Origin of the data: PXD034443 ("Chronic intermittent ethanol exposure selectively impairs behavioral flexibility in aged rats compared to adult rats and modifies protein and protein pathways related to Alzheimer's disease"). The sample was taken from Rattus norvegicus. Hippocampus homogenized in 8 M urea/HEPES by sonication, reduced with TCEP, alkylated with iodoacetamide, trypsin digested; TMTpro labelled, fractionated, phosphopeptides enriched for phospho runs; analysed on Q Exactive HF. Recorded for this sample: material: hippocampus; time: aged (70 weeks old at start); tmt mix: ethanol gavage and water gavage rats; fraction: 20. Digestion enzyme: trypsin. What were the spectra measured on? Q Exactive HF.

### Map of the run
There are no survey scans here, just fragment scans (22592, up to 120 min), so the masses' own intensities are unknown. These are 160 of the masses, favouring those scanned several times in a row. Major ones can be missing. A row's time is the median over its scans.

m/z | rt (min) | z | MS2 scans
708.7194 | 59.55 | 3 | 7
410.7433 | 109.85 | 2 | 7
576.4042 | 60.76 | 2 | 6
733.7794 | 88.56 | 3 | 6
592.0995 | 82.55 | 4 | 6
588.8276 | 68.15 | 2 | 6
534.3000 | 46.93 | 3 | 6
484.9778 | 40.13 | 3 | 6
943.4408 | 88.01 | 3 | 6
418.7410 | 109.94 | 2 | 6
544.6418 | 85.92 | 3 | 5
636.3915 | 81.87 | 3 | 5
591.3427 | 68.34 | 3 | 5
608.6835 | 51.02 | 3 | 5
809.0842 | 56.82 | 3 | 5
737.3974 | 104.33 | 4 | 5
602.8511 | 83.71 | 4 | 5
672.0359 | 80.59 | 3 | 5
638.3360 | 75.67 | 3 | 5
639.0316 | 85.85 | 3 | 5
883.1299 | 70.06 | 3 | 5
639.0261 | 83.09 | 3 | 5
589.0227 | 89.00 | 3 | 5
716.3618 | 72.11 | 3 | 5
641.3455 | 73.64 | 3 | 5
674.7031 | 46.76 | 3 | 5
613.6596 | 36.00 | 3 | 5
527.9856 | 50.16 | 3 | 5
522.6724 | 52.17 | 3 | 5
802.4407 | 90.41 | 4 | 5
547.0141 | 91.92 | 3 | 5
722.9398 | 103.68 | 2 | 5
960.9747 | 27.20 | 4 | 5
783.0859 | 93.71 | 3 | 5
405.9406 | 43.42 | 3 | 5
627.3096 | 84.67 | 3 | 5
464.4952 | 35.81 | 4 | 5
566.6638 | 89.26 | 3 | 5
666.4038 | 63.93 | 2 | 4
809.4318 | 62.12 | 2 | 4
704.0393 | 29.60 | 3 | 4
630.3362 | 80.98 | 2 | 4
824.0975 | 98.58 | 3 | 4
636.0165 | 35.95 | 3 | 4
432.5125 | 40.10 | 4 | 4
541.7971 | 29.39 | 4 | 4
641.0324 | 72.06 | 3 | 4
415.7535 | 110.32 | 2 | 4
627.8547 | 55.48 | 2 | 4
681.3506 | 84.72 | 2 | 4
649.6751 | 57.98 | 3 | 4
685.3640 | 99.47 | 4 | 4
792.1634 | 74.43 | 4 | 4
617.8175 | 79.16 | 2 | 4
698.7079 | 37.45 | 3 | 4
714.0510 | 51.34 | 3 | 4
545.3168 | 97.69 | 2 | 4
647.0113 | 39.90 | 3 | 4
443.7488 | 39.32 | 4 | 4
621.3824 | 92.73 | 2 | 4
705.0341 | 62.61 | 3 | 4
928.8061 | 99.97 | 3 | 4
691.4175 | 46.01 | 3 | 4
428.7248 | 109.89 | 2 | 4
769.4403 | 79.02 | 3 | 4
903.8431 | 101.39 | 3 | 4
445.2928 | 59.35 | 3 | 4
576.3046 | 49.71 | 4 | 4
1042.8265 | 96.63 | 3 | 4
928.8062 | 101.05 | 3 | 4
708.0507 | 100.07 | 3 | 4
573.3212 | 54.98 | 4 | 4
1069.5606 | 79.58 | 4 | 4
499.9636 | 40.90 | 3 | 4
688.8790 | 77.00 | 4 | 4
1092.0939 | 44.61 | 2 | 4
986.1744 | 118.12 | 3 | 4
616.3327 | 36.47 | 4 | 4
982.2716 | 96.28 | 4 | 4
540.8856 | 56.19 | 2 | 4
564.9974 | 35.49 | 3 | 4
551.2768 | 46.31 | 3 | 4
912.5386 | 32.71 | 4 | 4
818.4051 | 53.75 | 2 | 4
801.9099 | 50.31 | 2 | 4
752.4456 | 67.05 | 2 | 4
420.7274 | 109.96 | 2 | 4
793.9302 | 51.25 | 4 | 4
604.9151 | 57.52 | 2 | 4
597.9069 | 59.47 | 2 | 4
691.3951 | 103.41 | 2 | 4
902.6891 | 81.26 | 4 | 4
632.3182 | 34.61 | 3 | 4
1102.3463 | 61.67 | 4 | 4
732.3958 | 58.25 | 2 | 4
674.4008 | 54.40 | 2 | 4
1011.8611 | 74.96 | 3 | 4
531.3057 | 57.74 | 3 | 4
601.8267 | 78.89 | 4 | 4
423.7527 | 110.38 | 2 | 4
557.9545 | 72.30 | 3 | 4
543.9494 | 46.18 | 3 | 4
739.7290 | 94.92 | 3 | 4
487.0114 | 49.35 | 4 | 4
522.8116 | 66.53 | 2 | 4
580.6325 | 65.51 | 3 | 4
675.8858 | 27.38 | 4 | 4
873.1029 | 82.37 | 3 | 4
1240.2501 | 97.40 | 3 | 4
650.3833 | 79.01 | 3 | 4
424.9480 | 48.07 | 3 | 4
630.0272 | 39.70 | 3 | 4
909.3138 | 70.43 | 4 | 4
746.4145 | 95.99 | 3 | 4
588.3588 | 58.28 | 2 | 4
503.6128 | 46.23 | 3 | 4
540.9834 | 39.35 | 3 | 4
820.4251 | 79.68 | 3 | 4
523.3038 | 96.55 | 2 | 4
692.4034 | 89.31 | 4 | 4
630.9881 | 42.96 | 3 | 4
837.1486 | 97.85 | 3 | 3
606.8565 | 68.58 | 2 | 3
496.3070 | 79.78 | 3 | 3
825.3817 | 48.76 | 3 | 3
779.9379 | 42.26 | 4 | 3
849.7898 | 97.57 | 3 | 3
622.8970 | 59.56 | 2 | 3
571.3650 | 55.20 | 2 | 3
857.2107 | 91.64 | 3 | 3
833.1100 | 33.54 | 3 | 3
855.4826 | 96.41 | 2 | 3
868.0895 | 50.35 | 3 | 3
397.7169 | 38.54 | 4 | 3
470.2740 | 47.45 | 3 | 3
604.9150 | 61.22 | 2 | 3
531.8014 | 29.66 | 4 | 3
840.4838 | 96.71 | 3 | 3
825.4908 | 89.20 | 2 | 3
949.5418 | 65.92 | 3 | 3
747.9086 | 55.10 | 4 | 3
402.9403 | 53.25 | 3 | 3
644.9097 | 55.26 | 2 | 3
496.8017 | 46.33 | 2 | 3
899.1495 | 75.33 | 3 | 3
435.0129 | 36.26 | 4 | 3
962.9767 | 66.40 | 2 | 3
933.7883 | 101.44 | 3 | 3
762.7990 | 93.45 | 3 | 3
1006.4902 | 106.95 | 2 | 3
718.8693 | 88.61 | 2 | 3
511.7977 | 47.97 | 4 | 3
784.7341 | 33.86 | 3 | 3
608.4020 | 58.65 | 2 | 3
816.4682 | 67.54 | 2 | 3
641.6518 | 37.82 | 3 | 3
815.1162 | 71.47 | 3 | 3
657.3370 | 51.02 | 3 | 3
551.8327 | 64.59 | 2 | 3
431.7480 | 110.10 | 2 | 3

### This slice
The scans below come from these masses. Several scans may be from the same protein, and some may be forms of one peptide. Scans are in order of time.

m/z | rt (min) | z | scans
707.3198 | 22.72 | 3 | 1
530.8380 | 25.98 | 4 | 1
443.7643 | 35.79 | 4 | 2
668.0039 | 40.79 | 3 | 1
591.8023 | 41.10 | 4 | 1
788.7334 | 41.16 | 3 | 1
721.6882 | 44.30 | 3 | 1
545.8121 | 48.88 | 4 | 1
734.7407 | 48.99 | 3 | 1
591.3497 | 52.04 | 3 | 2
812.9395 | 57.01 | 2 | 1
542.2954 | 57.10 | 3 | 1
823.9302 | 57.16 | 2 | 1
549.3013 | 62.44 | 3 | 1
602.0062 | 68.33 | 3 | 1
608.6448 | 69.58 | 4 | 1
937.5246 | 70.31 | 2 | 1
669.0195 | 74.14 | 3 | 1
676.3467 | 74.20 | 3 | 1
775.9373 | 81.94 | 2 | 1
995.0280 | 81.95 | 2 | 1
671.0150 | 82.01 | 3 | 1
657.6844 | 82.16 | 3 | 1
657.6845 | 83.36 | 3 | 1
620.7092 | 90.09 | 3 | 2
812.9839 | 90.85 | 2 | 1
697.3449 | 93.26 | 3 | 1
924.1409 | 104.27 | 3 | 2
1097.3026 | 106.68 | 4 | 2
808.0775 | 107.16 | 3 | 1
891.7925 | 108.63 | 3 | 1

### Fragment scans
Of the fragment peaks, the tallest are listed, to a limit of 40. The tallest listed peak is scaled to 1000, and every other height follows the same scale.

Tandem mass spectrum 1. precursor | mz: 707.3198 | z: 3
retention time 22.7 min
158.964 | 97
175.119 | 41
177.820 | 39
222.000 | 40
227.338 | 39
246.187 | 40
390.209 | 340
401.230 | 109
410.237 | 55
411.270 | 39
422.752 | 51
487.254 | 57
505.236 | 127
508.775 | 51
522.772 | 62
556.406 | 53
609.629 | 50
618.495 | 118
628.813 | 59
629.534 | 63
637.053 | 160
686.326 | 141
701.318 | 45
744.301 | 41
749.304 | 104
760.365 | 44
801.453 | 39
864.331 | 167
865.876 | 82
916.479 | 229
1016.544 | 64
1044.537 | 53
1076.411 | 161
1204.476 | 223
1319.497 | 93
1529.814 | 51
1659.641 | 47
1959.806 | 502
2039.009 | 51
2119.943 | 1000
Plausible peptides: {"[+304.2071]-RPGAN[+0.9840]DGAPDDEDDGASR": "95%"}
Protein: Sodium/calcium exchanger 2 (Slc8a2, P48768)
Marked peaks:
- 2119.943: p
- 390.209: y4
- 916.479: b6
- 1204.476: y12
- 864.331: y8
- 1076.411: y10
- 686.326: b11 2+
- 505.236: y5
- 401.230: b5 2+
- 749.304: y7
- 1319.497: y13
- 865.876: b14 2+
- 1016.544: a8
- 522.772: b8 2+
- 628.813: b10 2+
- 487.254: b7 2+
- 1044.537: b8
- 1659.641: y17
- 701.318: p-H2O 3+
- 175.119: y1
- 801.453: b5

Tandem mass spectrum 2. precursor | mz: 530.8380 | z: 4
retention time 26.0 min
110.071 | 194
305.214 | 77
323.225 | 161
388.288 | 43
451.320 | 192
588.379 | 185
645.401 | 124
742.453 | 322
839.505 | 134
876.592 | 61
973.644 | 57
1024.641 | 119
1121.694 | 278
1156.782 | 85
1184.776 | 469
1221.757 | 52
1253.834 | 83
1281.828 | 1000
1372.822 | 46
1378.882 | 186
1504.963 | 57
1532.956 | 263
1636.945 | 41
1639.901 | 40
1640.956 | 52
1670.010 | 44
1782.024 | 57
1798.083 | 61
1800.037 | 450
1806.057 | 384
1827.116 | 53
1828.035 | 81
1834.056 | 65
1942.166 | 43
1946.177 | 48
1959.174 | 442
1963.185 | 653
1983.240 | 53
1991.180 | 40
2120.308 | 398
Plausible peptides: {"[+304.2071]-K[+304.2071]RPPPPPPGHK[+304.2071]": "99%"}
Protein: ArfGAP with SH3 domain, ankyrin repeat and PH domain 1 (Asap1, A0A0G2K451)
Marked peaks:
- 1281.828: b6
- 1184.776: b5
- 742.453: y4
- 1532.956: b9
- 110.071: imm H
- 451.320: y1
- 1378.882: b7
- 588.379: y2
- 839.505: y5
- 645.401: y3
- 1156.782: a5
- 1253.834: a6
- 305.214: intact tag
- 876.592: b2-NH3
- 973.644: b3-NH3
- 1504.963: a9
- 1670.010: b10

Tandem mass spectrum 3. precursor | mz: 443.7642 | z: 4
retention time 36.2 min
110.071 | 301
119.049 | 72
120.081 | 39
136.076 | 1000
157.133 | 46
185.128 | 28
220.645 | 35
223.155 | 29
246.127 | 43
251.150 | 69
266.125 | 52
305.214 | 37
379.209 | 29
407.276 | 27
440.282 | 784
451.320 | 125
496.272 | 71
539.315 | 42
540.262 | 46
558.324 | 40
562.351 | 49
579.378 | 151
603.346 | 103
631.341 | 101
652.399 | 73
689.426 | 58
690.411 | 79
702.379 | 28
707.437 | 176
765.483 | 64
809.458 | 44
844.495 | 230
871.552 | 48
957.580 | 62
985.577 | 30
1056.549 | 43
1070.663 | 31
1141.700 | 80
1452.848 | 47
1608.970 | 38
Plausible peptides: {"[+304.2071]-YYALLHQQK[+304.2071]": "99%"}
Protein: Sodium/calcium exchanger 2 (Slc8a2, P48768)
Marked peaks:
- 136.076: imm Y
- 440.282: a1
- 110.071: imm H
- 844.495: y4
- 707.437: y3
- 579.378: y2
- 451.320: y1
- 603.346: a2
- 631.341: b2
- 1141.700: y7
- 690.411: y3-NH3
- 251.150: int. LH
- 957.580: y5
- 689.426: y3-H2O
- 266.125: int. HQ
- 562.351: y2-NH3
- 157.133: int. AL-CO
- 305.214: intact tag
- 1070.663: y6
- 223.155: int. LH-CO
- 379.209: int. LHQ
- 702.379: b3
- 185.128: int. AL

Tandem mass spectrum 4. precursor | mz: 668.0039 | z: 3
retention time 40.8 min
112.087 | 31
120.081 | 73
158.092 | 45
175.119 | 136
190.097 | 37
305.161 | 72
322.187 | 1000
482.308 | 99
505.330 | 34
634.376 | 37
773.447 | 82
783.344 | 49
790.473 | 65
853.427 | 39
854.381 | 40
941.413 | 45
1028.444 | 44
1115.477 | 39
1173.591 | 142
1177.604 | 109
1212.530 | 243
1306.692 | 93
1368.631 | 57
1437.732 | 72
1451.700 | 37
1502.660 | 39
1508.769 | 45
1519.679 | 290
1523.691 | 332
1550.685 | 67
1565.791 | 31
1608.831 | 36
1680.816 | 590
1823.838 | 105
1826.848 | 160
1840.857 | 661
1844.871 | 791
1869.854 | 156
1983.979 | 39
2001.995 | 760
Plausible peptides: {"[+304.2071]-SLERPSSSASMAGDFR": "99%"}
Protein: Sorbin and SH3 domain-containing protein 2 (Sorbs2, O35413)
Marked peaks:
- 322.187: y2
- 2001.995: p
- 1680.816: b14
- 1212.530: y12
- 175.119: y1
- 1306.692: b10
- 773.447: b4-NH3
- 120.081: imm F
- 1437.732: b11
- 305.161: y2-NH3
- 790.473: b4
- 1368.631: y13
- 783.344: y7
- 941.413: y9
- 158.092: y1-NH3
- 1508.769: b12
- 1028.444: y10
- 854.381: y8
- 1115.477: y11
- 634.376: b3
- 505.330: b2
- 1565.791: b13
- 112.087: imm R-NH3

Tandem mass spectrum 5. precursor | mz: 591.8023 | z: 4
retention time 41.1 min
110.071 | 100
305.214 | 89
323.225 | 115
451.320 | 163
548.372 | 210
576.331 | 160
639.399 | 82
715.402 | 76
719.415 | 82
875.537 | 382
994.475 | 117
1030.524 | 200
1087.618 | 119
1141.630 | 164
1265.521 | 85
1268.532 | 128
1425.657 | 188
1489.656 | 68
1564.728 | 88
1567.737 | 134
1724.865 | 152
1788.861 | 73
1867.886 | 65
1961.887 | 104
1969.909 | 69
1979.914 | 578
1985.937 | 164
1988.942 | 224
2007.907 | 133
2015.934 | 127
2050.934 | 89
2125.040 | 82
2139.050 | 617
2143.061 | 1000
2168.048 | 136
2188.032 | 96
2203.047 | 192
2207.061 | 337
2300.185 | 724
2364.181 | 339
Plausible peptides: {"[+304.2071]-VGDAQGM[+15.9949]FEPDGGGRPK[+304.2071] + a sodium ion in place of a proton (+21.982 Da) (site open)": "40%"}
Protein: Sodium/calcium exchanger 2 (Slc8a2, P48768), if the peptide is right
Marked peaks:
- 875.537: y6
- 2364.181: p
- 548.372: y2
- 1425.657: b11-CH4SO
- 451.320: y1
- 576.331: b3
- 1724.865: y14-CH4SO
- 1087.618: y8
- 305.214: intact tag
- 1788.861: y14
- 1489.656: b11

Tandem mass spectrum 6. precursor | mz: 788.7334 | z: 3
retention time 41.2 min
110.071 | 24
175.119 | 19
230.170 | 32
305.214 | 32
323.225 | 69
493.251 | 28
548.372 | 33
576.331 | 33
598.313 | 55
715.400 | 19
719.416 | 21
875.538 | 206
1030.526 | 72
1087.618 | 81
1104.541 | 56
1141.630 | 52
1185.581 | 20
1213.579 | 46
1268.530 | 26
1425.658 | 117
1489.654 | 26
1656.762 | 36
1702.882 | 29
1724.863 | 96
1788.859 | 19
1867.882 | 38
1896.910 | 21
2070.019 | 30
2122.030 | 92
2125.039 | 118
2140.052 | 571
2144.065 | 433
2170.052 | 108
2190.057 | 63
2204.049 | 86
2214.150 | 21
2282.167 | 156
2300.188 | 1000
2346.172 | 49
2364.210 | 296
Plausible peptides: {"[+304.2071]-VGDAQGM[+15.9949]FEPDGGGRPK[+304.2071] with a sodium ion in place of a proton (+21.982 Da); the site is not settled": "40%"}
Protein: Sodium/calcium exchanger 2 (Slc8a2, P48768), if the peptide is right
Marked peaks:
- 875.538: y6
- 1425.658: b11-CH4SO
- 1087.618: y8
- 598.313: b3
- 1213.579: b9-CH4SO
- 548.372: y2
- 305.214: intact tag
- 1702.882: y14-CH4SO
- 1489.654: b11
- 1896.910: y16-CH4SO

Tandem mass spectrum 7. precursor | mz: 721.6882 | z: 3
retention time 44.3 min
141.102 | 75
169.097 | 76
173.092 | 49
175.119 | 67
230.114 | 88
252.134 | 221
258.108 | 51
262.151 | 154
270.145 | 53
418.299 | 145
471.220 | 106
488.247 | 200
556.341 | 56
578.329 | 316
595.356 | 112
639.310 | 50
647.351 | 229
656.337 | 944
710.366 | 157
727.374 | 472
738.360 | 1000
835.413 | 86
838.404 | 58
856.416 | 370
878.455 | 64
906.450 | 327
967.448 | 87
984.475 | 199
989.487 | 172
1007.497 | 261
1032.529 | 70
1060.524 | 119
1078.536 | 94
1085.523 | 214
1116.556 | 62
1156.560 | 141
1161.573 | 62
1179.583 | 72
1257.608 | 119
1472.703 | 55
Plausible peptides: {"[+304.2071]-LC[+57.0215]C[+57.0215]PATATQEAPAPESR": "99%"}
Protein: Zinc finger protein 428 (Zfp428, D4A7Q6)
Marked peaks:
- 738.360: b3
- 656.337: y6
- 727.374: y7
- 856.416: y8
- 906.450: b5
- 578.329: b2
- 1007.497: b6
- 252.134: int. PAT-H2O
- 1085.523: y10
- 488.247: y4
- 984.475: y9
- 989.487: b6-H2O
- 710.366: a3
- 262.151: y2
- 418.299: b1
- 1156.560: y11
- 1257.608: y12
- 1060.524: b7-H2O
- 471.220: y4-NH3
- 1078.536: b7
- 230.114: int. TQ
- 967.448: y9-NH3
- 835.413: b4
- 169.097: int. PA
- 141.102: int. PA-CO
- 1179.583: b8
- 175.119: y1
- 878.455: a5
- 1161.573: b8-H2O
- 838.404: y8-H2O
- 270.145: int. PAT
- 258.108: int. QE
- 639.310: y6-NH3
- 173.092: int. AT

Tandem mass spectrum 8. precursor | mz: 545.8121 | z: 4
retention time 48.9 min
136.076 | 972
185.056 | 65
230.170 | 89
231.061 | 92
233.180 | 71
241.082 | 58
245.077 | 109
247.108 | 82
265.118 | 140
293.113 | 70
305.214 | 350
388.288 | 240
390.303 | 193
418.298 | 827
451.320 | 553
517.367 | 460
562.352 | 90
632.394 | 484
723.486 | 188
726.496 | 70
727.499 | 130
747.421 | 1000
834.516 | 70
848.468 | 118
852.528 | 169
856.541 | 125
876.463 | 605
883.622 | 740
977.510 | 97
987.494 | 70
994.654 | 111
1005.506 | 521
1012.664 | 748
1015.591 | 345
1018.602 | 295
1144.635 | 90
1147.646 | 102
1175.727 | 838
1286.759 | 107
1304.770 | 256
Plausible peptides: {"[+304.2071]-IVDDEEYEK[+304.2071]K[+304.2071]": "99%"}
Protein: Sodium/calcium exchanger 2 (Slc8a2, P48768)
Marked peaks:
- 747.421: b4
- 136.076: imm Y
- 1175.727: y4
- 418.298: b1
- 1012.664: y3
- 883.622: y2
- 876.463: b5
- 451.320: y1
- 1005.506: b6
- 632.394: b3
- 517.367: b2
- 305.214: intact tag
- 1304.770: y5
- 390.303: a1
- 265.118: int. EY-CO
- 848.468: a5
- 994.654: y3-H2O
- 245.077: int. DE
- 1286.759: y5-H2O
- 977.510: a6
- 231.061: int. DD
- 562.352: int. EK[+304.2071]
- 293.113: int. EY
- 987.494: b6-H2O

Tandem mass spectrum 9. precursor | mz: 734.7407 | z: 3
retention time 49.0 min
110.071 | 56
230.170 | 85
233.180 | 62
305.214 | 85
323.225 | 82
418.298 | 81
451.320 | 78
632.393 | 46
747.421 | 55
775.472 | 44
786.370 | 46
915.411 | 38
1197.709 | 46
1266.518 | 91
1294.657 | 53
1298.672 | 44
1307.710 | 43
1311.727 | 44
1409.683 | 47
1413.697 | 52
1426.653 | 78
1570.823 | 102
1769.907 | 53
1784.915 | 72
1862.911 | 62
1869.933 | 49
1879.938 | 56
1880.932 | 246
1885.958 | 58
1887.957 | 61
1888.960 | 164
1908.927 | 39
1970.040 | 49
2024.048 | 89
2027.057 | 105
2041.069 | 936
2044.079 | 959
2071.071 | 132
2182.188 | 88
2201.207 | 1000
Plausible peptides: {"[+304.2071]-IVDDEEYEK[+304.2071]K[+304.2071], carrying a sodium ion in place of a proton (+21.982 Da) at an undetermined site": "40%"}
Protein: Sodium/calcium exchanger 2 (Slc8a2, P48768), if the peptide is right
Marked peaks:
- 1570.823: y7
- 305.214: intact tag
- 418.298: b1
- 451.320: y1
- 1784.915: y9
- 747.421: b4
- 632.393: b3
- 1197.709: y4

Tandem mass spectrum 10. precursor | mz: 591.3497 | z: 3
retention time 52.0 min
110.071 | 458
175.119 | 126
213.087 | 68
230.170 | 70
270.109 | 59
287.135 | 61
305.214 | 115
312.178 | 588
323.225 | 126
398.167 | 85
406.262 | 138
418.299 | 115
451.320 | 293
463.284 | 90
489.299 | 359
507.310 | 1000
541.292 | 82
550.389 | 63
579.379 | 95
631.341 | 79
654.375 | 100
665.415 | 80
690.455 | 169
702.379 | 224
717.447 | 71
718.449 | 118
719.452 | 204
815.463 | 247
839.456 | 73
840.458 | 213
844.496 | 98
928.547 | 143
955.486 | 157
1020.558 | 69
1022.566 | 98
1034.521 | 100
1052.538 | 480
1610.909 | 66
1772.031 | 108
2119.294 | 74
Same neutral mass as scan 3, in a different charge state, but 16 min later. The peaks in common include scan 3's b2, b3, y1, y2 and y4.
Plausible peptides: {"[+304.2071]-YYALLHQQK[+304.2071]": "99%"}
Protein: Sodium/calcium exchanger 2 (Slc8a2, P48768)
Marked peaks:
- 110.071: imm H
- 451.320: y1
- 815.463: b4
- 702.379: b3
- 928.547: b5
- 305.214: intact tag
- 1772.031: p
- 844.496: y4
- 579.379: y2
- 631.341: b2

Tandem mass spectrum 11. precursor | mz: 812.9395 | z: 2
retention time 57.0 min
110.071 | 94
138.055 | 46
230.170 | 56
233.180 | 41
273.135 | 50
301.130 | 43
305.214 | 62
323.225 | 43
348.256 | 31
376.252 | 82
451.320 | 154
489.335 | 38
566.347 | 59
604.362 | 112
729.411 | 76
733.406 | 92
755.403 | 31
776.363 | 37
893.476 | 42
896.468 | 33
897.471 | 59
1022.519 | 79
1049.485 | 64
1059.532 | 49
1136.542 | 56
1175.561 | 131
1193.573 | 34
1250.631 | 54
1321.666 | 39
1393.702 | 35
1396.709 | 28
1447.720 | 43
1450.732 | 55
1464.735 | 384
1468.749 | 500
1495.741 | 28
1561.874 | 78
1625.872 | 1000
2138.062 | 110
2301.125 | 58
Plausible peptides: {"[+304.2071]-ALDEYYDK[+304.2071]": "99%"}
Protein: V-type proton ATPase catalytic subunit A (Atp6v1a, A0A1W2Q641)
Marked peaks:
- 451.320: y1
- 604.362: b3
- 733.406: b4
- 376.252: b1
- 729.411: y3
- 305.214: intact tag
- 566.347: y2
- 1136.542: y6
- 1059.532: b6
- 489.335: b2
- 896.468: b5
- 348.256: a1

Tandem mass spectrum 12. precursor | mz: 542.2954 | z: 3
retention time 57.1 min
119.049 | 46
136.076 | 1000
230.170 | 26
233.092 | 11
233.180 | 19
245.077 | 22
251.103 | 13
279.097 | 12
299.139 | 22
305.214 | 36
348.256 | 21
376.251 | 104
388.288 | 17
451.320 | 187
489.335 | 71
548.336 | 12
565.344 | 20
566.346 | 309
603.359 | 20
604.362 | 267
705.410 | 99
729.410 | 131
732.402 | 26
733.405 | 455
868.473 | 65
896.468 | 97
The same neutral mass as scan 11, at another charge and at about the same time. The peaks in common include that scan's b1, b2, b3, b4, b5, y1, y2 and y3.
Plausible peptides: {"[+304.2071]-ALDEYYDK[+304.2071]": "99%"}
Protein: V-type proton ATPase catalytic subunit A (Atp6v1a, A0A1W2Q641)
Marked peaks:
- 136.076: imm Y
- 733.405: b4
- 566.346: y2
- 604.362: b3
- 451.320: y1
- 729.410: y3
- 376.251: b1
- 705.410: a4
- 896.468: b5
- 489.335: b2
- 868.473: a5
- 305.214: intact tag
- 245.077: int. DE
- 348.256: a1
- 251.103: int. YD-CO
- 279.097: int. YD
- 548.336: y2-H2O

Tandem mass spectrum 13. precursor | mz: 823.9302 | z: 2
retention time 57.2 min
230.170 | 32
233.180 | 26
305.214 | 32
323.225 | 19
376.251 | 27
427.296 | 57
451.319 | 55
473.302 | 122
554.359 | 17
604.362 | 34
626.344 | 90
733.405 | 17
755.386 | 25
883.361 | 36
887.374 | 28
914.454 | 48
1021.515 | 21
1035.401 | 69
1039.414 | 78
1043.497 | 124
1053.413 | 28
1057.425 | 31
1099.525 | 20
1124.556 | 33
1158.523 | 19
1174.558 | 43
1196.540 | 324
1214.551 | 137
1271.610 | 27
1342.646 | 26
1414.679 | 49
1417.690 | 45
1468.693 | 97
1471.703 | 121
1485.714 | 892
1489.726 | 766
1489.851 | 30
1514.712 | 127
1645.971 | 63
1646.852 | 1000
Plausible peptides: {"[+304.2071]-ALDEYYDK[+304.2071], carrying a sodium ion in place of a proton (+21.982 Da) at an undetermined site": "40%"}
Protein: V-type proton ATPase catalytic subunit A (Atp6v1a, A0A1W2Q641), if the peptide is right
Marked peaks:
- 1646.852: p
- 1196.540: b7
- 1043.497: y5
- 451.319: y1
- 604.362: b3
- 305.214: intact tag
- 1271.610: y7
- 376.251: b1
- 755.386: b4
- 1158.523: y6

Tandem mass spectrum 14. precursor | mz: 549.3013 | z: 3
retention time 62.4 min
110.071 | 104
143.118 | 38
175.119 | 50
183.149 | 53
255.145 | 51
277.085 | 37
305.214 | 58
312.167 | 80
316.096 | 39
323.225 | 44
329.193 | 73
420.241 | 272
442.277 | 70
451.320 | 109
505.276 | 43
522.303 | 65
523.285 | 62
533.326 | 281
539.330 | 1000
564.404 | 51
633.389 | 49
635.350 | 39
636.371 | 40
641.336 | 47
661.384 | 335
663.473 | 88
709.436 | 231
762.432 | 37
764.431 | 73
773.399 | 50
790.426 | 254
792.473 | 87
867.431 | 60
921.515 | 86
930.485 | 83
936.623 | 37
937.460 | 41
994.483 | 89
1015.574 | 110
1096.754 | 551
Plausible peptides: {"[+304.2071]-DLQEM[+15.9949]GIPLGPR": "99%"}
Protein: DDHD domain containing 2 (Ddhd2, D3ZJ91)
Marked peaks:
- 539.330: y5
- 661.384: b3
- 533.326: b2
- 420.241: b1
- 790.426: b4
- 709.436: y7
- 994.483: b6
- 792.473: y8-CH4SO
- 921.515: y9-CH4SO
- 930.485: b6-CH4SO
- 312.167: y3-NH3
- 329.193: y3
- 442.277: y4
- 522.303: y5-NH3
- 305.214: intact tag
- 255.145: y2-NH3
- 773.399: b4-NH3
- 175.119: y1
- 633.389: a3
- 937.460: b5
- 762.432: a4
- 277.085: int. EM[+15.9949]

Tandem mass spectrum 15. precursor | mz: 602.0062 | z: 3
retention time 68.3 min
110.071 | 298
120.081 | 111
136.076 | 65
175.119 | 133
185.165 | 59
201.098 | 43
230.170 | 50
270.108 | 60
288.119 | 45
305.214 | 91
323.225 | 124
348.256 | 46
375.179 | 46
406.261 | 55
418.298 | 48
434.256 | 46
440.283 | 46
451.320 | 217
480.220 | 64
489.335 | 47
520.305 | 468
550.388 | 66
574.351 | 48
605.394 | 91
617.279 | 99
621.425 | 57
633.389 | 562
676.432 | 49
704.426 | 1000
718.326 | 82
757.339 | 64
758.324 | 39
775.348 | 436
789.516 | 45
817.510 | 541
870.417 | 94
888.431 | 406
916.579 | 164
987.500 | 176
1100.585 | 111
Plausible peptides: {"[+304.2071]-TNLALVIGTHSW[+31.9898]R": "90%"}
Protein: Sodium/calcium exchanger 2 (Slc8a2, P48768)
Marked peaks:
- 704.426: b4
- 633.389: b3
- 817.510: b5
- 520.305: b2
- 775.348: y6
- 888.431: y7
- 110.071: imm H
- 987.500: y8
- 916.579: b6
- 175.119: y1
- 1100.585: y9
- 617.279: y4
- 870.417: y7-H2O
- 605.394: a3
- 305.214: intact tag
- 718.326: y5
- 480.220: y3
- 757.339: y6-H2O
- 406.261: b1
- 676.432: a4
- 375.179: y2-H2O
- 789.516: a5
- 758.324: y6-NH3

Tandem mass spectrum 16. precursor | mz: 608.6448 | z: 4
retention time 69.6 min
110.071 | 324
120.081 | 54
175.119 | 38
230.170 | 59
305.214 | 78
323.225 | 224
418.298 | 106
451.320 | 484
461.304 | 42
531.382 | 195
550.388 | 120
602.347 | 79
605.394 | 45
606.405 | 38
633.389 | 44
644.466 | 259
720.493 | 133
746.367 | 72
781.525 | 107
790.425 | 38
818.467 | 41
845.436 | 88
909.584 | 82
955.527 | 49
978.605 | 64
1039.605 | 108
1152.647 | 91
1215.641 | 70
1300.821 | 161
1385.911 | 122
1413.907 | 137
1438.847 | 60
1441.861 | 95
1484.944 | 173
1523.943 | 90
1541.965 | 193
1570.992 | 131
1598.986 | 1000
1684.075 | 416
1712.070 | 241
Plausible peptides: {"[+304.2071]-IIPPPGATK[+304.2071]DILRK[+304.2071]": "60%"}
Protein: Methenyltetrahydrofolate synthase domain-containing protein (Mthfsd, A0ABK0LWI4), if the peptide is right
Marked peaks:
- 1598.986: b10
- 451.320: y1
- 1712.070: b11
- 531.382: b2
- 720.493: y3
- 418.298: b1
- 305.214: intact tag
- 605.394: int. ATK[+304.2071]

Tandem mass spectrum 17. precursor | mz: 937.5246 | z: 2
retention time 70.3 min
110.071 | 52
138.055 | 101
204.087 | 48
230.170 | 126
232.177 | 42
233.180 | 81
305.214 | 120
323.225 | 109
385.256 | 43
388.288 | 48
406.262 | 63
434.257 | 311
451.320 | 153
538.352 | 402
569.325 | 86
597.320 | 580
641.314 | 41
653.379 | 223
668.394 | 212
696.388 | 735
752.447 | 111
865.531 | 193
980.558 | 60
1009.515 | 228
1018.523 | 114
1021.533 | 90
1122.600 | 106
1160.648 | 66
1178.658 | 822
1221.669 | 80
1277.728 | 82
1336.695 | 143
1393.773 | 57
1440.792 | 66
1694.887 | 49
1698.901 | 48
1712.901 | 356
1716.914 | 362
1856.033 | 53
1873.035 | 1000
Plausible peptides: {"[+304.2071]-EYVPTDLVDSK[+304.2071]": "99%"}
Protein: Neuregulin 3 (Nrg3, A0A8I5Y1H8)
Marked peaks:
- 1178.658: y8
- 696.388: b3
- 597.320: b2
- 538.352: y2
- 434.257: b1
- 1009.515: b6
- 653.379: y3
- 668.394: a3
- 865.531: y5
- 451.320: y1
- 1336.695: b9
- 305.214: intact tag
- 752.447: y4
- 1122.600: b7
- 569.325: a2
- 1277.728: y9
- 1221.669: b8
- 1160.648: y8-H2O
- 1440.792: y10
- 406.262: a1
- 980.558: y6
- 641.314: int. PTDLVD

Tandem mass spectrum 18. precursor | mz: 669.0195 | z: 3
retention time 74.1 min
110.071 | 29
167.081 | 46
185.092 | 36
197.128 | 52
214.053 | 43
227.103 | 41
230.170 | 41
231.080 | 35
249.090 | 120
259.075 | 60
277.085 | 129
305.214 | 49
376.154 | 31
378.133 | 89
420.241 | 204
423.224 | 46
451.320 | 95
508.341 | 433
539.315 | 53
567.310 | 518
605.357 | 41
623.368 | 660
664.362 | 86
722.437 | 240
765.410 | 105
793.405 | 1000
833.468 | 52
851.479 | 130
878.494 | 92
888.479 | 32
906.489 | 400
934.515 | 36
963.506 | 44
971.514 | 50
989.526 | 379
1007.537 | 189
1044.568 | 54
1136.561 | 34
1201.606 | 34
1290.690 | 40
Plausible peptides: {"[+304.2071]-DFPELTM[+15.9949]EVDGK[+304.2071]": "99%"}
Protein: V-type proton ATPase catalytic subunit A (Atp6v1a, A0A1W2Q641)
Marked peaks:
- 793.405: b4
- 623.368: y3
- 567.310: b2
- 508.341: y2
- 906.489: b5
- 989.526: b6-H2O
- 722.437: y4
- 420.241: b1
- 1007.537: b6
- 851.479: y5
- 277.085: int. M[+15.9949]E
- 249.090: int. TM[+15.9949]
- 765.410: a4
- 451.320: y1
- 878.494: a5
- 378.133: int. TM[+15.9949]E
- 664.362: b3
- 259.075: int. M[+15.9949]E-H2O
- 539.315: a2
- 833.468: y5-H2O
- 305.214: intact tag
- 227.103: int. PE
- 605.357: y3-H2O
- 934.515: y6-CH4SO
- 231.080: int. TM[+15.9949]-H2O
- 1136.561: b7-H2O
- 888.479: b5-H2O
- 376.154: int. M[+15.9949]EV

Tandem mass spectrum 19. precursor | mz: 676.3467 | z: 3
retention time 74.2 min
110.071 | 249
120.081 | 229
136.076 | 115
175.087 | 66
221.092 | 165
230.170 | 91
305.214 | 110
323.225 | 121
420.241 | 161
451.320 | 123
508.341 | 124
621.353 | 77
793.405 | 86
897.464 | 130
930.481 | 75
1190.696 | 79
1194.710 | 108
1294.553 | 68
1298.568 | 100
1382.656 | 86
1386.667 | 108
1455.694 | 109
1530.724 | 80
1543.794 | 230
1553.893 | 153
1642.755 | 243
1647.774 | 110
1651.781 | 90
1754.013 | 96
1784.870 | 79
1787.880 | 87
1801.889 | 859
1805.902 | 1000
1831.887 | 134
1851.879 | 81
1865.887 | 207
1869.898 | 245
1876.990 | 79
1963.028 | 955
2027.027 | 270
Plausible peptides: {"[+304.2071]-DFPELTM[+15.9949]EVDGK[+304.2071], carrying a sodium ion in place of a proton (+21.982 Da) at an undetermined site": "40%"}
Protein: V-type proton ATPase catalytic subunit A (Atp6v1a, A0A1W2Q641), if the peptide is right
Marked peaks:
- 2027.027: p
- 1543.794: y11-CH4SO
- 120.081: imm F
- 420.241: b1
- 508.341: y2
- 451.320: y1
- 305.214: intact tag
- 1455.694: b10-CH4SO
- 1386.667: b9-H2O
- 793.405: b4

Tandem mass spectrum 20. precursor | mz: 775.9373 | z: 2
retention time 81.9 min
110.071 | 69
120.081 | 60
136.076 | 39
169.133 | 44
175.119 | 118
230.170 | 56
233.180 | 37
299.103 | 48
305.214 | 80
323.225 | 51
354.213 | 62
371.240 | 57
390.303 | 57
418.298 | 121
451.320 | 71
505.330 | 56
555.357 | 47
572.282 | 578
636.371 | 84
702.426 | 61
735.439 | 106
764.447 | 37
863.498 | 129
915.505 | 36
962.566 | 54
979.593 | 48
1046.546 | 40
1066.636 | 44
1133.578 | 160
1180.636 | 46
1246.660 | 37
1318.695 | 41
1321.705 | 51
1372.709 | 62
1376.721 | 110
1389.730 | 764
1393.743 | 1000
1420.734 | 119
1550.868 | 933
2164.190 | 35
Plausible peptides: {"[+304.2071]-LSMVQVW[+31.9898]PVR": "90%"}
Protein: V-type proton ATPase catalytic subunit A (Atp6v1a, A0A1W2Q641)
Marked peaks:
- 1550.868: p
- 572.282: y4-NH3
- 1133.578: y9
- 863.498: b5
- 418.298: b1
- 175.119: y1
- 735.439: b4
- 636.371: b3
- 305.214: intact tag
- 354.213: y3-NH3
- 371.240: y3
- 390.303: a1
- 505.330: b2
- 962.566: b6
- 1180.636: b7
- 1046.546: y8
- 915.505: y7

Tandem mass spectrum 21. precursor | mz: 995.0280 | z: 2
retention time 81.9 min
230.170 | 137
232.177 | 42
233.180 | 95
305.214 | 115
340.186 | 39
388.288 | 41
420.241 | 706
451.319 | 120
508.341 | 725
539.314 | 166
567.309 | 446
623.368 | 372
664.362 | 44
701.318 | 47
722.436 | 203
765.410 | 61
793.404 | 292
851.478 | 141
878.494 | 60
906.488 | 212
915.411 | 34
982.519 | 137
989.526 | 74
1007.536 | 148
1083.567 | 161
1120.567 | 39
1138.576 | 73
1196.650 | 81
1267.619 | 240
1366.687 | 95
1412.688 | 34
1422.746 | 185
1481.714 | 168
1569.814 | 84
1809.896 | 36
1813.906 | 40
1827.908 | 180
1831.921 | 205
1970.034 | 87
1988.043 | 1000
Against scan 18, this peptide measures about 16.00 Da lighter. Recurring here: that scan's b4, b5, b6, y1, y2, y3, y4 and y5.
Plausible peptides: {"[+304.2071]-DFPELTMEVDGK[+304.2071]": "99%"}
Protein: V-type proton ATPase catalytic subunit A (Atp6v1a, A0A1W2Q641)
Marked peaks:
- 508.341: y2
- 420.241: b1
- 567.309: b2
- 623.368: y3
- 793.404: b4
- 1267.619: b8
- 906.488: b5
- 722.436: y4
- 1422.746: y10
- 1481.714: b10
- 539.314: a2
- 1083.567: y7
- 1007.536: b6
- 851.478: y5
- 982.519: y6
- 451.319: y1
- 305.214: intact tag
- 1366.687: b9
- 1569.814: y11
- 1196.650: y8
- 989.526: b6-H2O
- 1138.576: b7
- 765.410: a4
- 878.494: a5
- 701.318: int. PELTME
- 664.362: b3
- 340.186: int. PEL
- 1120.567: b7-H2O

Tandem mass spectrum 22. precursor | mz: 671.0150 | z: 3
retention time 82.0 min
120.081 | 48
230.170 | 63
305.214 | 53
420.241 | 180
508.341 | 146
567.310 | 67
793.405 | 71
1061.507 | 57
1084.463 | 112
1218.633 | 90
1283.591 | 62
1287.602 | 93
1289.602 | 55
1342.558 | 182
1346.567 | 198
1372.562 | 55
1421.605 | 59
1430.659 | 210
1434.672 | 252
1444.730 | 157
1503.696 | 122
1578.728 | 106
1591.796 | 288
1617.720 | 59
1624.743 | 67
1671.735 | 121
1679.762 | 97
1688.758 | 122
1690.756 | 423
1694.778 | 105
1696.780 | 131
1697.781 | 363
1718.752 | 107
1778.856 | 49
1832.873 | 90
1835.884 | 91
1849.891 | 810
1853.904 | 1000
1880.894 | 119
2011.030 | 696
Plausible peptides: {"[+304.2071]-DFPELTMEVDGK[+304.2071] plus a sodium ion in place of a proton (+21.982 Da), site not determined": "40%"}
Protein: V-type proton ATPase catalytic subunit A (Atp6v1a, A0A1W2Q641), if the peptide is right
Marked peaks:
- 2011.030: p
- 1591.796: y11
- 420.241: b1
- 1444.730: y10
- 508.341: y2
- 1503.696: b10
- 1218.633: y8
- 793.405: b4
- 567.310: b2
- 1289.602: b8
- 305.214: intact tag
- 120.081: imm F

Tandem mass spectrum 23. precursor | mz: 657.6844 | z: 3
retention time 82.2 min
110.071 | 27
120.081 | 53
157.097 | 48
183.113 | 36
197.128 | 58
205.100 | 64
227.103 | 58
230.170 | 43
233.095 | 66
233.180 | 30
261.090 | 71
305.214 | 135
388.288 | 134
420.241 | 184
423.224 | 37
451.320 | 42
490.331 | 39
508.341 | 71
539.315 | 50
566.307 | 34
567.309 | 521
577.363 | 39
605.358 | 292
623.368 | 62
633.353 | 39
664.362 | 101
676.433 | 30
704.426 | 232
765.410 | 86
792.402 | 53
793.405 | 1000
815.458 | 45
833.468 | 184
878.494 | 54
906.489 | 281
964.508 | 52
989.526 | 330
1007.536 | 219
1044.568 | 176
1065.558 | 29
Compared with scan 21, the neutral mass is about 18.01 Da lighter. Shared peaks include scan 21's b1, b2, b3, b4, b5, b6, y1 and y2. Shifted by that mass: that scan's y3 to 605.358, y4 to 704.426, y5 to 833.468, y6 to 964.508, y7 to 1065.558.
Plausible peptides: {"[+304.2071]-DFPELTMEVD[-18.0106]GK[+304.2071]": "85%"}
Protein: V-type proton ATPase catalytic subunit A (Atp6v1a, A0A1W2Q641)
Marked peaks:
- 793.405: b4
- 567.309: b2
- 989.526: b6-H2O
- 605.358: y3
- 906.489: b5
- 704.426: y4
- 1007.536: b6
- 833.468: y5
- 420.241: b1
- 305.214: intact tag
- 664.362: b3
- 765.410: a4
- 508.341: y2
- 261.090: int. ME
- 233.095: int. TM
- 205.100: int. TM-CO
- 227.103: int. PE
- 878.494: a5
- 120.081: imm F
- 964.508: y6
- 539.315: a2
- 815.458: y5-H2O
- 451.320: y1
- 490.331: y2-H2O
- 1065.558: y7

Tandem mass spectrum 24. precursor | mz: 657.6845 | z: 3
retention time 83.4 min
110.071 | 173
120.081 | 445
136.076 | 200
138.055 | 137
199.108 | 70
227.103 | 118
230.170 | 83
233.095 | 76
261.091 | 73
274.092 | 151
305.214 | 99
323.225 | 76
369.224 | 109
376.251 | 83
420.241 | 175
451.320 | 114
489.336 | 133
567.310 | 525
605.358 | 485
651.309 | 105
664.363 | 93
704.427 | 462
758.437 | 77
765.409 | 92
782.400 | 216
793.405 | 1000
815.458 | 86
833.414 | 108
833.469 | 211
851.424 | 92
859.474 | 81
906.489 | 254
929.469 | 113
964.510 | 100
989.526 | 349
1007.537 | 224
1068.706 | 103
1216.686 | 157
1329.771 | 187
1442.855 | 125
Same precursor as scan 23. Recurring here: that scan's b4, b5, b6, y1, y3, y4, y5 and y6.
Plausible peptides: {"[+304.2071]-DFPELTMEVD[-18.0106]GK[+304.2071]": "90%"}
Protein: V-type proton ATPase catalytic subunit A (Atp6v1a, A0A1W2Q641)
Marked peaks:
- 793.405: b4
- 567.310: b2
- 605.358: y3
- 704.427: y4
- 120.081: imm F
- 989.526: b6-H2O
- 906.489: b5
- 1007.537: b6
- 833.469: y5
- 420.241: b1
- 227.103: int. PE
- 451.320: y1
- 964.510: y6
- 305.214: intact tag
- 664.363: b3
- 765.409: a4
- 815.458: y5-H2O
- 233.095: int. TM
- 261.091: int. ME
- 199.108: int. PE-CO

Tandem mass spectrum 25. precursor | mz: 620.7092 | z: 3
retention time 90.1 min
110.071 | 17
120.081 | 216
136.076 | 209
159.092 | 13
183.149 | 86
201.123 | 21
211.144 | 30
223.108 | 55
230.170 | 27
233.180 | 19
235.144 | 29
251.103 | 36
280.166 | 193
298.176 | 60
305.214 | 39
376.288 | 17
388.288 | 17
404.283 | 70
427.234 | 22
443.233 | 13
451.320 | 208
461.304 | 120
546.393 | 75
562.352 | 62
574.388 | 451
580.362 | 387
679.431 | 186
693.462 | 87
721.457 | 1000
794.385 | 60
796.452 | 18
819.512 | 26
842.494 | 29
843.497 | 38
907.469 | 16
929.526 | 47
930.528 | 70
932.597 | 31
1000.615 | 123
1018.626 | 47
Plausible peptides: {"[+304.2071]-VGIFPISYVEK[+304.2071]": "99%"}
Protein: Sorbin and SH3 domain-containing protein 2 (Sorbs2, O35413)
Marked peaks:
- 721.457: b4
- 574.388: b3
- 580.362: y2
- 120.081: imm F
- 136.076: imm Y
- 451.320: y1
- 280.166: int. PIS-H2O
- 679.431: y3
- 1000.615: b7-H2O
- 461.304: b2
- 693.462: a4
- 183.149: int. PI-CO
- 546.393: a3
- 404.283: b1
- 562.352: y2-H2O
- 298.176: int. PIS
- 223.108: int. SY-CO
- 929.526: y5
- 1018.626: b7
- 305.214: intact tag
- 251.103: int. SY
- 211.144: int. PI
- 842.494: y4
- 201.123: int. IS
- 376.288: a1

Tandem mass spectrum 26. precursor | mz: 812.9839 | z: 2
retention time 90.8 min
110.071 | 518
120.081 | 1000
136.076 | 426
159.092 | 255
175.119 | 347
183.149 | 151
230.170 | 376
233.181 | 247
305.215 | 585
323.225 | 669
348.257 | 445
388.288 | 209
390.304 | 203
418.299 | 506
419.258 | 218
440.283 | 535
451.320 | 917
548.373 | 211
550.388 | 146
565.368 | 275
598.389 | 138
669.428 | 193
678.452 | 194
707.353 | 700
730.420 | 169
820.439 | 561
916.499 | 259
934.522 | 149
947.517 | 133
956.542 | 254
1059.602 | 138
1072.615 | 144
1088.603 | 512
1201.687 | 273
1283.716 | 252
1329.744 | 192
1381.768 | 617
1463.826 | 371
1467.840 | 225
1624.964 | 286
Plausible peptides: {"[+304.2071]-IFIYDAFK[+304.2071]": "99%"}
Protein: Electrogenic sodium bicarbonate cotransporter 1 (Slc4a4, Q9JI66)
Marked peaks:
- 120.081: imm F
- 451.320: y1
- 305.215: intact tag
- 418.299: b1
- 136.076: imm Y
- 1624.964: p
- 565.368: b2
- 956.542: b5
- 390.304: a1
- 678.452: b3
- 669.428: y3
- 598.389: y2
- 947.517: y5

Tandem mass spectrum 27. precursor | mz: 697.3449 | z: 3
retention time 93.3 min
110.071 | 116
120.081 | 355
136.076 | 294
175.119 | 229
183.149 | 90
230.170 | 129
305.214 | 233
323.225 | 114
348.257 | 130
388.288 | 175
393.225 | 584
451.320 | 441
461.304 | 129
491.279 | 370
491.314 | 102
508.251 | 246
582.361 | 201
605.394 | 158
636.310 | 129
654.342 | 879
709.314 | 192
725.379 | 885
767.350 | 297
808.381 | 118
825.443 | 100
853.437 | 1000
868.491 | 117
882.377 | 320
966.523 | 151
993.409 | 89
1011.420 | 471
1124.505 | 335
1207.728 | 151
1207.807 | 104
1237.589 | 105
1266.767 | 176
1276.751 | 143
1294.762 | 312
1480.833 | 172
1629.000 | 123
Plausible peptides: {"[+304.2071]-ADYAQLLEDMQN[+0.9840]AFR": "99%"}
Protein: V-type proton ATPase catalytic subunit A (Atp6v1a, A0A1W2Q641)
Marked peaks:
- 853.437: b5
- 725.379: b4
- 654.342: b3
- 393.225: y3
- 1011.420: y8
- 491.279: b2
- 120.081: imm F
- 1124.505: y9
- 882.377: y7
- 767.350: y6
- 136.076: imm Y
- 508.251: y4
- 305.214: intact tag
- 175.119: y1
- 966.523: b6
- 348.257: a1
- 636.310: y5
- 1237.589: y10
- 825.443: a5
- 993.409: y8-H2O

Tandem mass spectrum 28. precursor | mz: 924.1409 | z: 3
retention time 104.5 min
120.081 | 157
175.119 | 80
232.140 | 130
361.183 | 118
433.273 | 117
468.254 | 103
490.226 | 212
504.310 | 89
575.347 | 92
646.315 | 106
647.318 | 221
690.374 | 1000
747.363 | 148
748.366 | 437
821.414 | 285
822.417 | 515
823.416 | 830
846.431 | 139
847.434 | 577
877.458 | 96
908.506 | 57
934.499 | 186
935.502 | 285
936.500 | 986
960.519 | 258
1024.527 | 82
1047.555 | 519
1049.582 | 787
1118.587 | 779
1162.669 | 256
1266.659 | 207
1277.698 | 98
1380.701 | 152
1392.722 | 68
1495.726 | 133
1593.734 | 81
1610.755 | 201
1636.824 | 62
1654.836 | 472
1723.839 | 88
Plausible peptides: unknown

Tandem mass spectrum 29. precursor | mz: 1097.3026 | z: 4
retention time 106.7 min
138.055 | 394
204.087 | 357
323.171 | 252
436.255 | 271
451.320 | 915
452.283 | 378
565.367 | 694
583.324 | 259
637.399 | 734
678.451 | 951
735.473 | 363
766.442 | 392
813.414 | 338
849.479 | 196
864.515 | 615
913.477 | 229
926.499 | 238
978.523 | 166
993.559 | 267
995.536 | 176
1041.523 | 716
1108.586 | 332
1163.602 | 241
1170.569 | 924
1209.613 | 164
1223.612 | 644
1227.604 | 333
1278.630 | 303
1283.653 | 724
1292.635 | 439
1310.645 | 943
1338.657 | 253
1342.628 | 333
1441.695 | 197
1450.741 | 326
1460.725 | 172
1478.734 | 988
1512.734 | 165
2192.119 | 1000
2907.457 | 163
Plausible peptides: {"[+304.2071]-FILGEEDDSPAPPQLFTELDELLAVDGQEM[+15.9949]EWK[+304.2071]": "99%"}
Protein: Electrogenic sodium bicarbonate cotransporter 1 (Slc4a4, Q9JI66)
Marked peaks:
- 1478.734: b11
- 678.451: b3
- 1310.645: b9
- 1170.569: y6
- 451.320: y1
- 637.399: y2
- 565.367: b2
- 1223.612: b8
- 864.515: b5
- 1292.635: b9-H2O
- 766.442: y3
- 452.283: b1
- 735.473: b4
- 813.414: y11 2+
- 1227.604: y7
- 1342.628: y8
- 1108.586: b7
- 1450.741: a11
- 1278.630: y8-CH4SO
- 436.255: int. PPQL
- 993.559: b6
- 583.324: int. PPQLF
- 323.171: int. PPQ
- 1163.602: y7-CH4SO
- 913.477: y4
- 1441.695: y9
- 849.479: y4-CH4SO
- 1460.725: b11-H2O
- 978.523: y5-CH4SO
- 1512.734: y10

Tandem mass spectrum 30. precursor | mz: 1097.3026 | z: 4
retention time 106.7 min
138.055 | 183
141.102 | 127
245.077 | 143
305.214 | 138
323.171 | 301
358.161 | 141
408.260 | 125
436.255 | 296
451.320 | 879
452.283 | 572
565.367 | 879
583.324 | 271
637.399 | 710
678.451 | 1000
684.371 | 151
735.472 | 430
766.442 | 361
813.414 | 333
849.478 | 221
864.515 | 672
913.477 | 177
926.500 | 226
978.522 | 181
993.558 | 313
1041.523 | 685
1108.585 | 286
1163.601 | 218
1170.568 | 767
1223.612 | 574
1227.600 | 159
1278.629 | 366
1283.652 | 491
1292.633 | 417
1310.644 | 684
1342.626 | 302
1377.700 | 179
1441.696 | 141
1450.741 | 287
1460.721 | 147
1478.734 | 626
The same precursor as scan 29 and at about the same time. Recurring here: that scan's y2, y3, y4, y6, y7, y8, y9 and y11 2+.
Plausible peptides: {"[+304.2071]-FILGEEDDSPAPPQLFTELDELLAVDGQEM[+15.9949]EWK[+304.2071]": "99%"}
Protein: Electrogenic sodium bicarbonate cotransporter 1 (Slc4a4, Q9JI66)
Marked peaks:
- 678.451: b3
- 451.320: y1
- 565.367: b2
- 1170.568: y6
- 637.399: y2
- 1310.644: b9
- 864.515: b5
- 1478.734: b11
- 1223.612: b8
- 452.283: b1
- 735.472: b4
- 1292.633: b9-H2O
- 1278.629: y8-CH4SO
- 766.442: y3
- 813.414: y11 2+
- 993.558: b6
- 1342.626: y8
- 323.171: int. PPQ
- 436.255: int. PPQL
- 1450.741: a11
- 1108.585: b7
- 583.324: int. PPQLF
- 849.478: y4-CH4SO
- 1163.601: y7-CH4SO
- 978.522: y5-CH4SO
- 1377.700: y9-CH4SO
- 913.477: y4
- 1227.600: y7
- 684.371: int. PPQLFT
- 1460.721: b11-H2O
- 245.077: int. ED
- 358.161: int. ELD
- 1441.696: y9
- 305.214: intact tag

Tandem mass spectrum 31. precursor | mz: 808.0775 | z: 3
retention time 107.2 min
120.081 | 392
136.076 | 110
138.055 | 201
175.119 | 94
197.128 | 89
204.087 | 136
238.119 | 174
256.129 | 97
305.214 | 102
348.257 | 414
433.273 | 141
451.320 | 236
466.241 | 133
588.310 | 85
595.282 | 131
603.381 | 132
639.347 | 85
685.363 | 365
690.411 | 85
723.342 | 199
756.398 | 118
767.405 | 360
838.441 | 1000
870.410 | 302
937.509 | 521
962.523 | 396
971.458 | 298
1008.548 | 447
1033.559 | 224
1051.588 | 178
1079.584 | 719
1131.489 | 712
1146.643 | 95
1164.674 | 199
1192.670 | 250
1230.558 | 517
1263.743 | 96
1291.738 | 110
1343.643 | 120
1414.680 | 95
Plausible peptides: {"[+42.0106]-TRPLEQAVAAIVC[+57.0215]TFQEYAGR": "99%"}
Protein: Protein S100-A3 (S100a3, P62819)
Marked peaks:
- 838.441: b7
- 1079.584: b10
- 1131.489: y9
- 937.509: b8
- 1230.558: y10
- 1008.548: b9
- 120.081: imm F
- 767.405: b6
- 870.410: y7
- 971.458: y8
- 1192.670: b11
- 1164.674: a11
- 723.342: y6
- 1051.588: a10
- 466.241: y4
- 595.282: y5
- 1343.643: y11
- 1291.738: b12
- 136.076: imm Y
- 1263.743: a12
- 1414.680: y12
- 175.119: y1
- 639.347: b5

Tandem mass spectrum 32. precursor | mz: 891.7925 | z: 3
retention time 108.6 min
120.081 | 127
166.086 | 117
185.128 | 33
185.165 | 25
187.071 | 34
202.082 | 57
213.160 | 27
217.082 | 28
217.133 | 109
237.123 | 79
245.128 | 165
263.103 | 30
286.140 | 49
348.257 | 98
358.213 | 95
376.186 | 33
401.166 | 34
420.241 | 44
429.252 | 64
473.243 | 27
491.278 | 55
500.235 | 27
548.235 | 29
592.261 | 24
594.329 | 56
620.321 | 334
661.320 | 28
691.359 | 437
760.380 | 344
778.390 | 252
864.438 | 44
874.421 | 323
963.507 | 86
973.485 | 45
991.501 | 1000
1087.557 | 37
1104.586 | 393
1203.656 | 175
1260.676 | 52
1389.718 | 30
Plausible peptides: {"[+304.2071]-DAEASNVLVGEVDFLDTPFIAF": "99%"}
Protein: Electrogenic sodium bicarbonate cotransporter 1 (Slc4a4, Q9JI66)
Marked peaks:
- 991.501: b7
- 691.359: b4
- 1104.586: b8
- 760.380: b5-H2O
- 620.321: b3
- 874.421: b6-H2O
- 778.390: b5
- 1203.656: b9
- 245.128: int. PF
- 120.081: imm F
- 166.086: y1
- 217.133: int. PF-CO
- 358.213: int. PFI
- 963.507: a7
- 237.123: y2
- 429.252: int. PFIA
- 202.082: int. SN
- 594.329: y5
- 491.278: b2
- 1260.676: b10
- 286.140: int. VGE
- 973.485: b7-H2O
- 420.241: b1
- 1087.557: b8-NH3
- 401.166: int. GEVD
- 187.071: int. GE
- 376.186: int. DFL
- 185.128: int. IA
- 1389.718: b11
- 263.103: int. DF
- 217.082: int. DT
- 213.160: int. VL
- 185.165: int. VL-CO

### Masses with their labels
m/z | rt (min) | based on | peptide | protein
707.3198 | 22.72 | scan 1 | [+304.2071]-RPGAN[+0.9840]DGAPDDEDDGASR | Slc8a2
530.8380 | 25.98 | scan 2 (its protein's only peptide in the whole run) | [+304.2071]-K[+304.2071]RPPPPPPGHK[+304.2071] | Asap1 (rests on one peptide)
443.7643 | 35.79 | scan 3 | [+304.2071]-YYALLHQQK[+304.2071] | Slc8a2
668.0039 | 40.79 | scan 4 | [+304.2071]-SLERPSSSASMAGDFR | Sorbs2
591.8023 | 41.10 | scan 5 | [+304.2071]-VGDAQGM[+15.9949]FEPDGGGRPK[+304.2071] and a sodium ion in place of a proton (+21.982 Da), position not fixed by the fragments (only a guess) | Slc8a2, if the peptide is right
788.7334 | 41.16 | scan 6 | [+304.2071]-VGDAQGM[+15.9949]FEPDGGGRPK[+304.2071] + a sodium ion in place of a proton (+21.982 Da) (site open) (only a guess) | Slc8a2, if the peptide is right
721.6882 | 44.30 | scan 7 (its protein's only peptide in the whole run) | [+304.2071]-LC[+57.0215]C[+57.0215]PATATQEAPAPESR | Zfp428 (rests on one peptide)
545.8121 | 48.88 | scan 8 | [+304.2071]-IVDDEEYEK[+304.2071]K[+304.2071] | Slc8a2
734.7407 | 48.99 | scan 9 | [+304.2071]-IVDDEEYEK[+304.2071]K[+304.2071] + a sodium ion in place of a proton (+21.982 Da) (site open) (only a guess) | Slc8a2, if the peptide is right
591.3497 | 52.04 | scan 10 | [+304.2071]-YYALLHQQK[+304.2071] | Slc8a2
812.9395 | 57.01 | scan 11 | [+304.2071]-ALDEYYDK[+304.2071] | Atp6v1a
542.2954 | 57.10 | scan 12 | [+304.2071]-ALDEYYDK[+304.2071] | Atp6v1a
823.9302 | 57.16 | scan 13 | [+304.2071]-ALDEYYDK[+304.2071] plus a sodium ion in place of a proton (+21.982 Da), site not determined (only a guess) | Atp6v1a, if the peptide is right
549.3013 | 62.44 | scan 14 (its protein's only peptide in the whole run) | [+304.2071]-DLQEM[+15.9949]GIPLGPR | Ddhd2 (rests on one peptide)
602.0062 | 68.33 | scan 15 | [+304.2071]-TNLALVIGTHSW[+31.9898]R | Slc8a2
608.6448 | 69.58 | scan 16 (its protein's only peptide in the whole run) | [+304.2071]-IIPPPGATK[+304.2071]DILRK[+304.2071] (uncertain) | Mthfsd, if the peptide is right (rests on one peptide)
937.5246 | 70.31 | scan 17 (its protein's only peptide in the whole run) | [+304.2071]-EYVPTDLVDSK[+304.2071] | Nrg3 (rests on one peptide)
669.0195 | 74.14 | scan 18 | [+304.2071]-DFPELTM[+15.9949]EVDGK[+304.2071] | Atp6v1a
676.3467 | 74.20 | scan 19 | [+304.2071]-DFPELTM[+15.9949]EVDGK[+304.2071], carrying a sodium ion in place of a proton (+21.982 Da) at an undetermined site (only a guess) | Atp6v1a, if the peptide is right
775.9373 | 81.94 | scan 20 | [+304.2071]-LSMVQVW[+31.9898]PVR | Atp6v1a
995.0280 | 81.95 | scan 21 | [+304.2071]-DFPELTMEVDGK[+304.2071] | Atp6v1a
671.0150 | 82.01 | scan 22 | [+304.2071]-DFPELTMEVDGK[+304.2071] with a sodium ion in place of a proton (+21.982 Da); the site is not settled (only a guess) | Atp6v1a, if the peptide is right
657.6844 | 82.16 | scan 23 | [+304.2071]-DFPELTMEVD[-18.0106]GK[+304.2071] | Atp6v1a
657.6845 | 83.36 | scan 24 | [+304.2071]-DFPELTMEVD[-18.0106]GK[+304.2071] | Atp6v1a
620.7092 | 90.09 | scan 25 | [+304.2071]-VGIFPISYVEK[+304.2071] | Sorbs2
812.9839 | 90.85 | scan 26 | [+304.2071]-IFIYDAFK[+304.2071] | Slc4a4
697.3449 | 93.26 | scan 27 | [+304.2071]-ADYAQLLEDMQN[+0.9840]AFR | Atp6v1a
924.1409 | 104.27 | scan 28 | unknown | -
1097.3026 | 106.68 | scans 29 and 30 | [+304.2071]-FILGEEDDSPAPPQLFTELDELLAVDGQEM[+15.9949]EWK[+304.2071] | Slc4a4
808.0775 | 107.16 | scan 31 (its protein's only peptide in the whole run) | [+42.0106]-TRPLEQAVAAIVC[+57.0215]TFQEYAGR | S100a3 (rests on one peptide)
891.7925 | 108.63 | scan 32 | [+304.2071]-DAEASNVLVGEVDFLDTPFIAF | Slc4a4

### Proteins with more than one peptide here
- Scans 1, 3, 8, 10 and 15: 4 peptides of Sodium/calcium exchanger 2 (Slc8a2, P48768). These scans cover residues 340-348, 378-395, 595-604 and 680-692 of its 921 residues. Scans 5, 6 and 9 may belong here too.
- Scans 4 and 25: 2 peptides of Sorbin and SH3 domain-containing protein 2 (Sorbs2, O35413). These scans cover residues 334-349 and 1005-1015 of its 1196 residues.
- Scans 11, 12, 18, 20, 21, 23, 24 and 27: 4 peptides of V-type proton ATPase catalytic subunit A (Atp6v1a, A0A1W2Q641). These scans cover residues 249-258, 336-347, 506-513 and 645-659 of its 663 residues. Scans 13, 19 and 22 may belong here too.
- Scans 26, 29, 30 and 32: 3 peptides of Electrogenic sodium bicarbonate cotransporter 1 (Slc4a4, Q9JI66). These scans cover residues 94-126, 281-302 and 595-602 of its 1079 residues.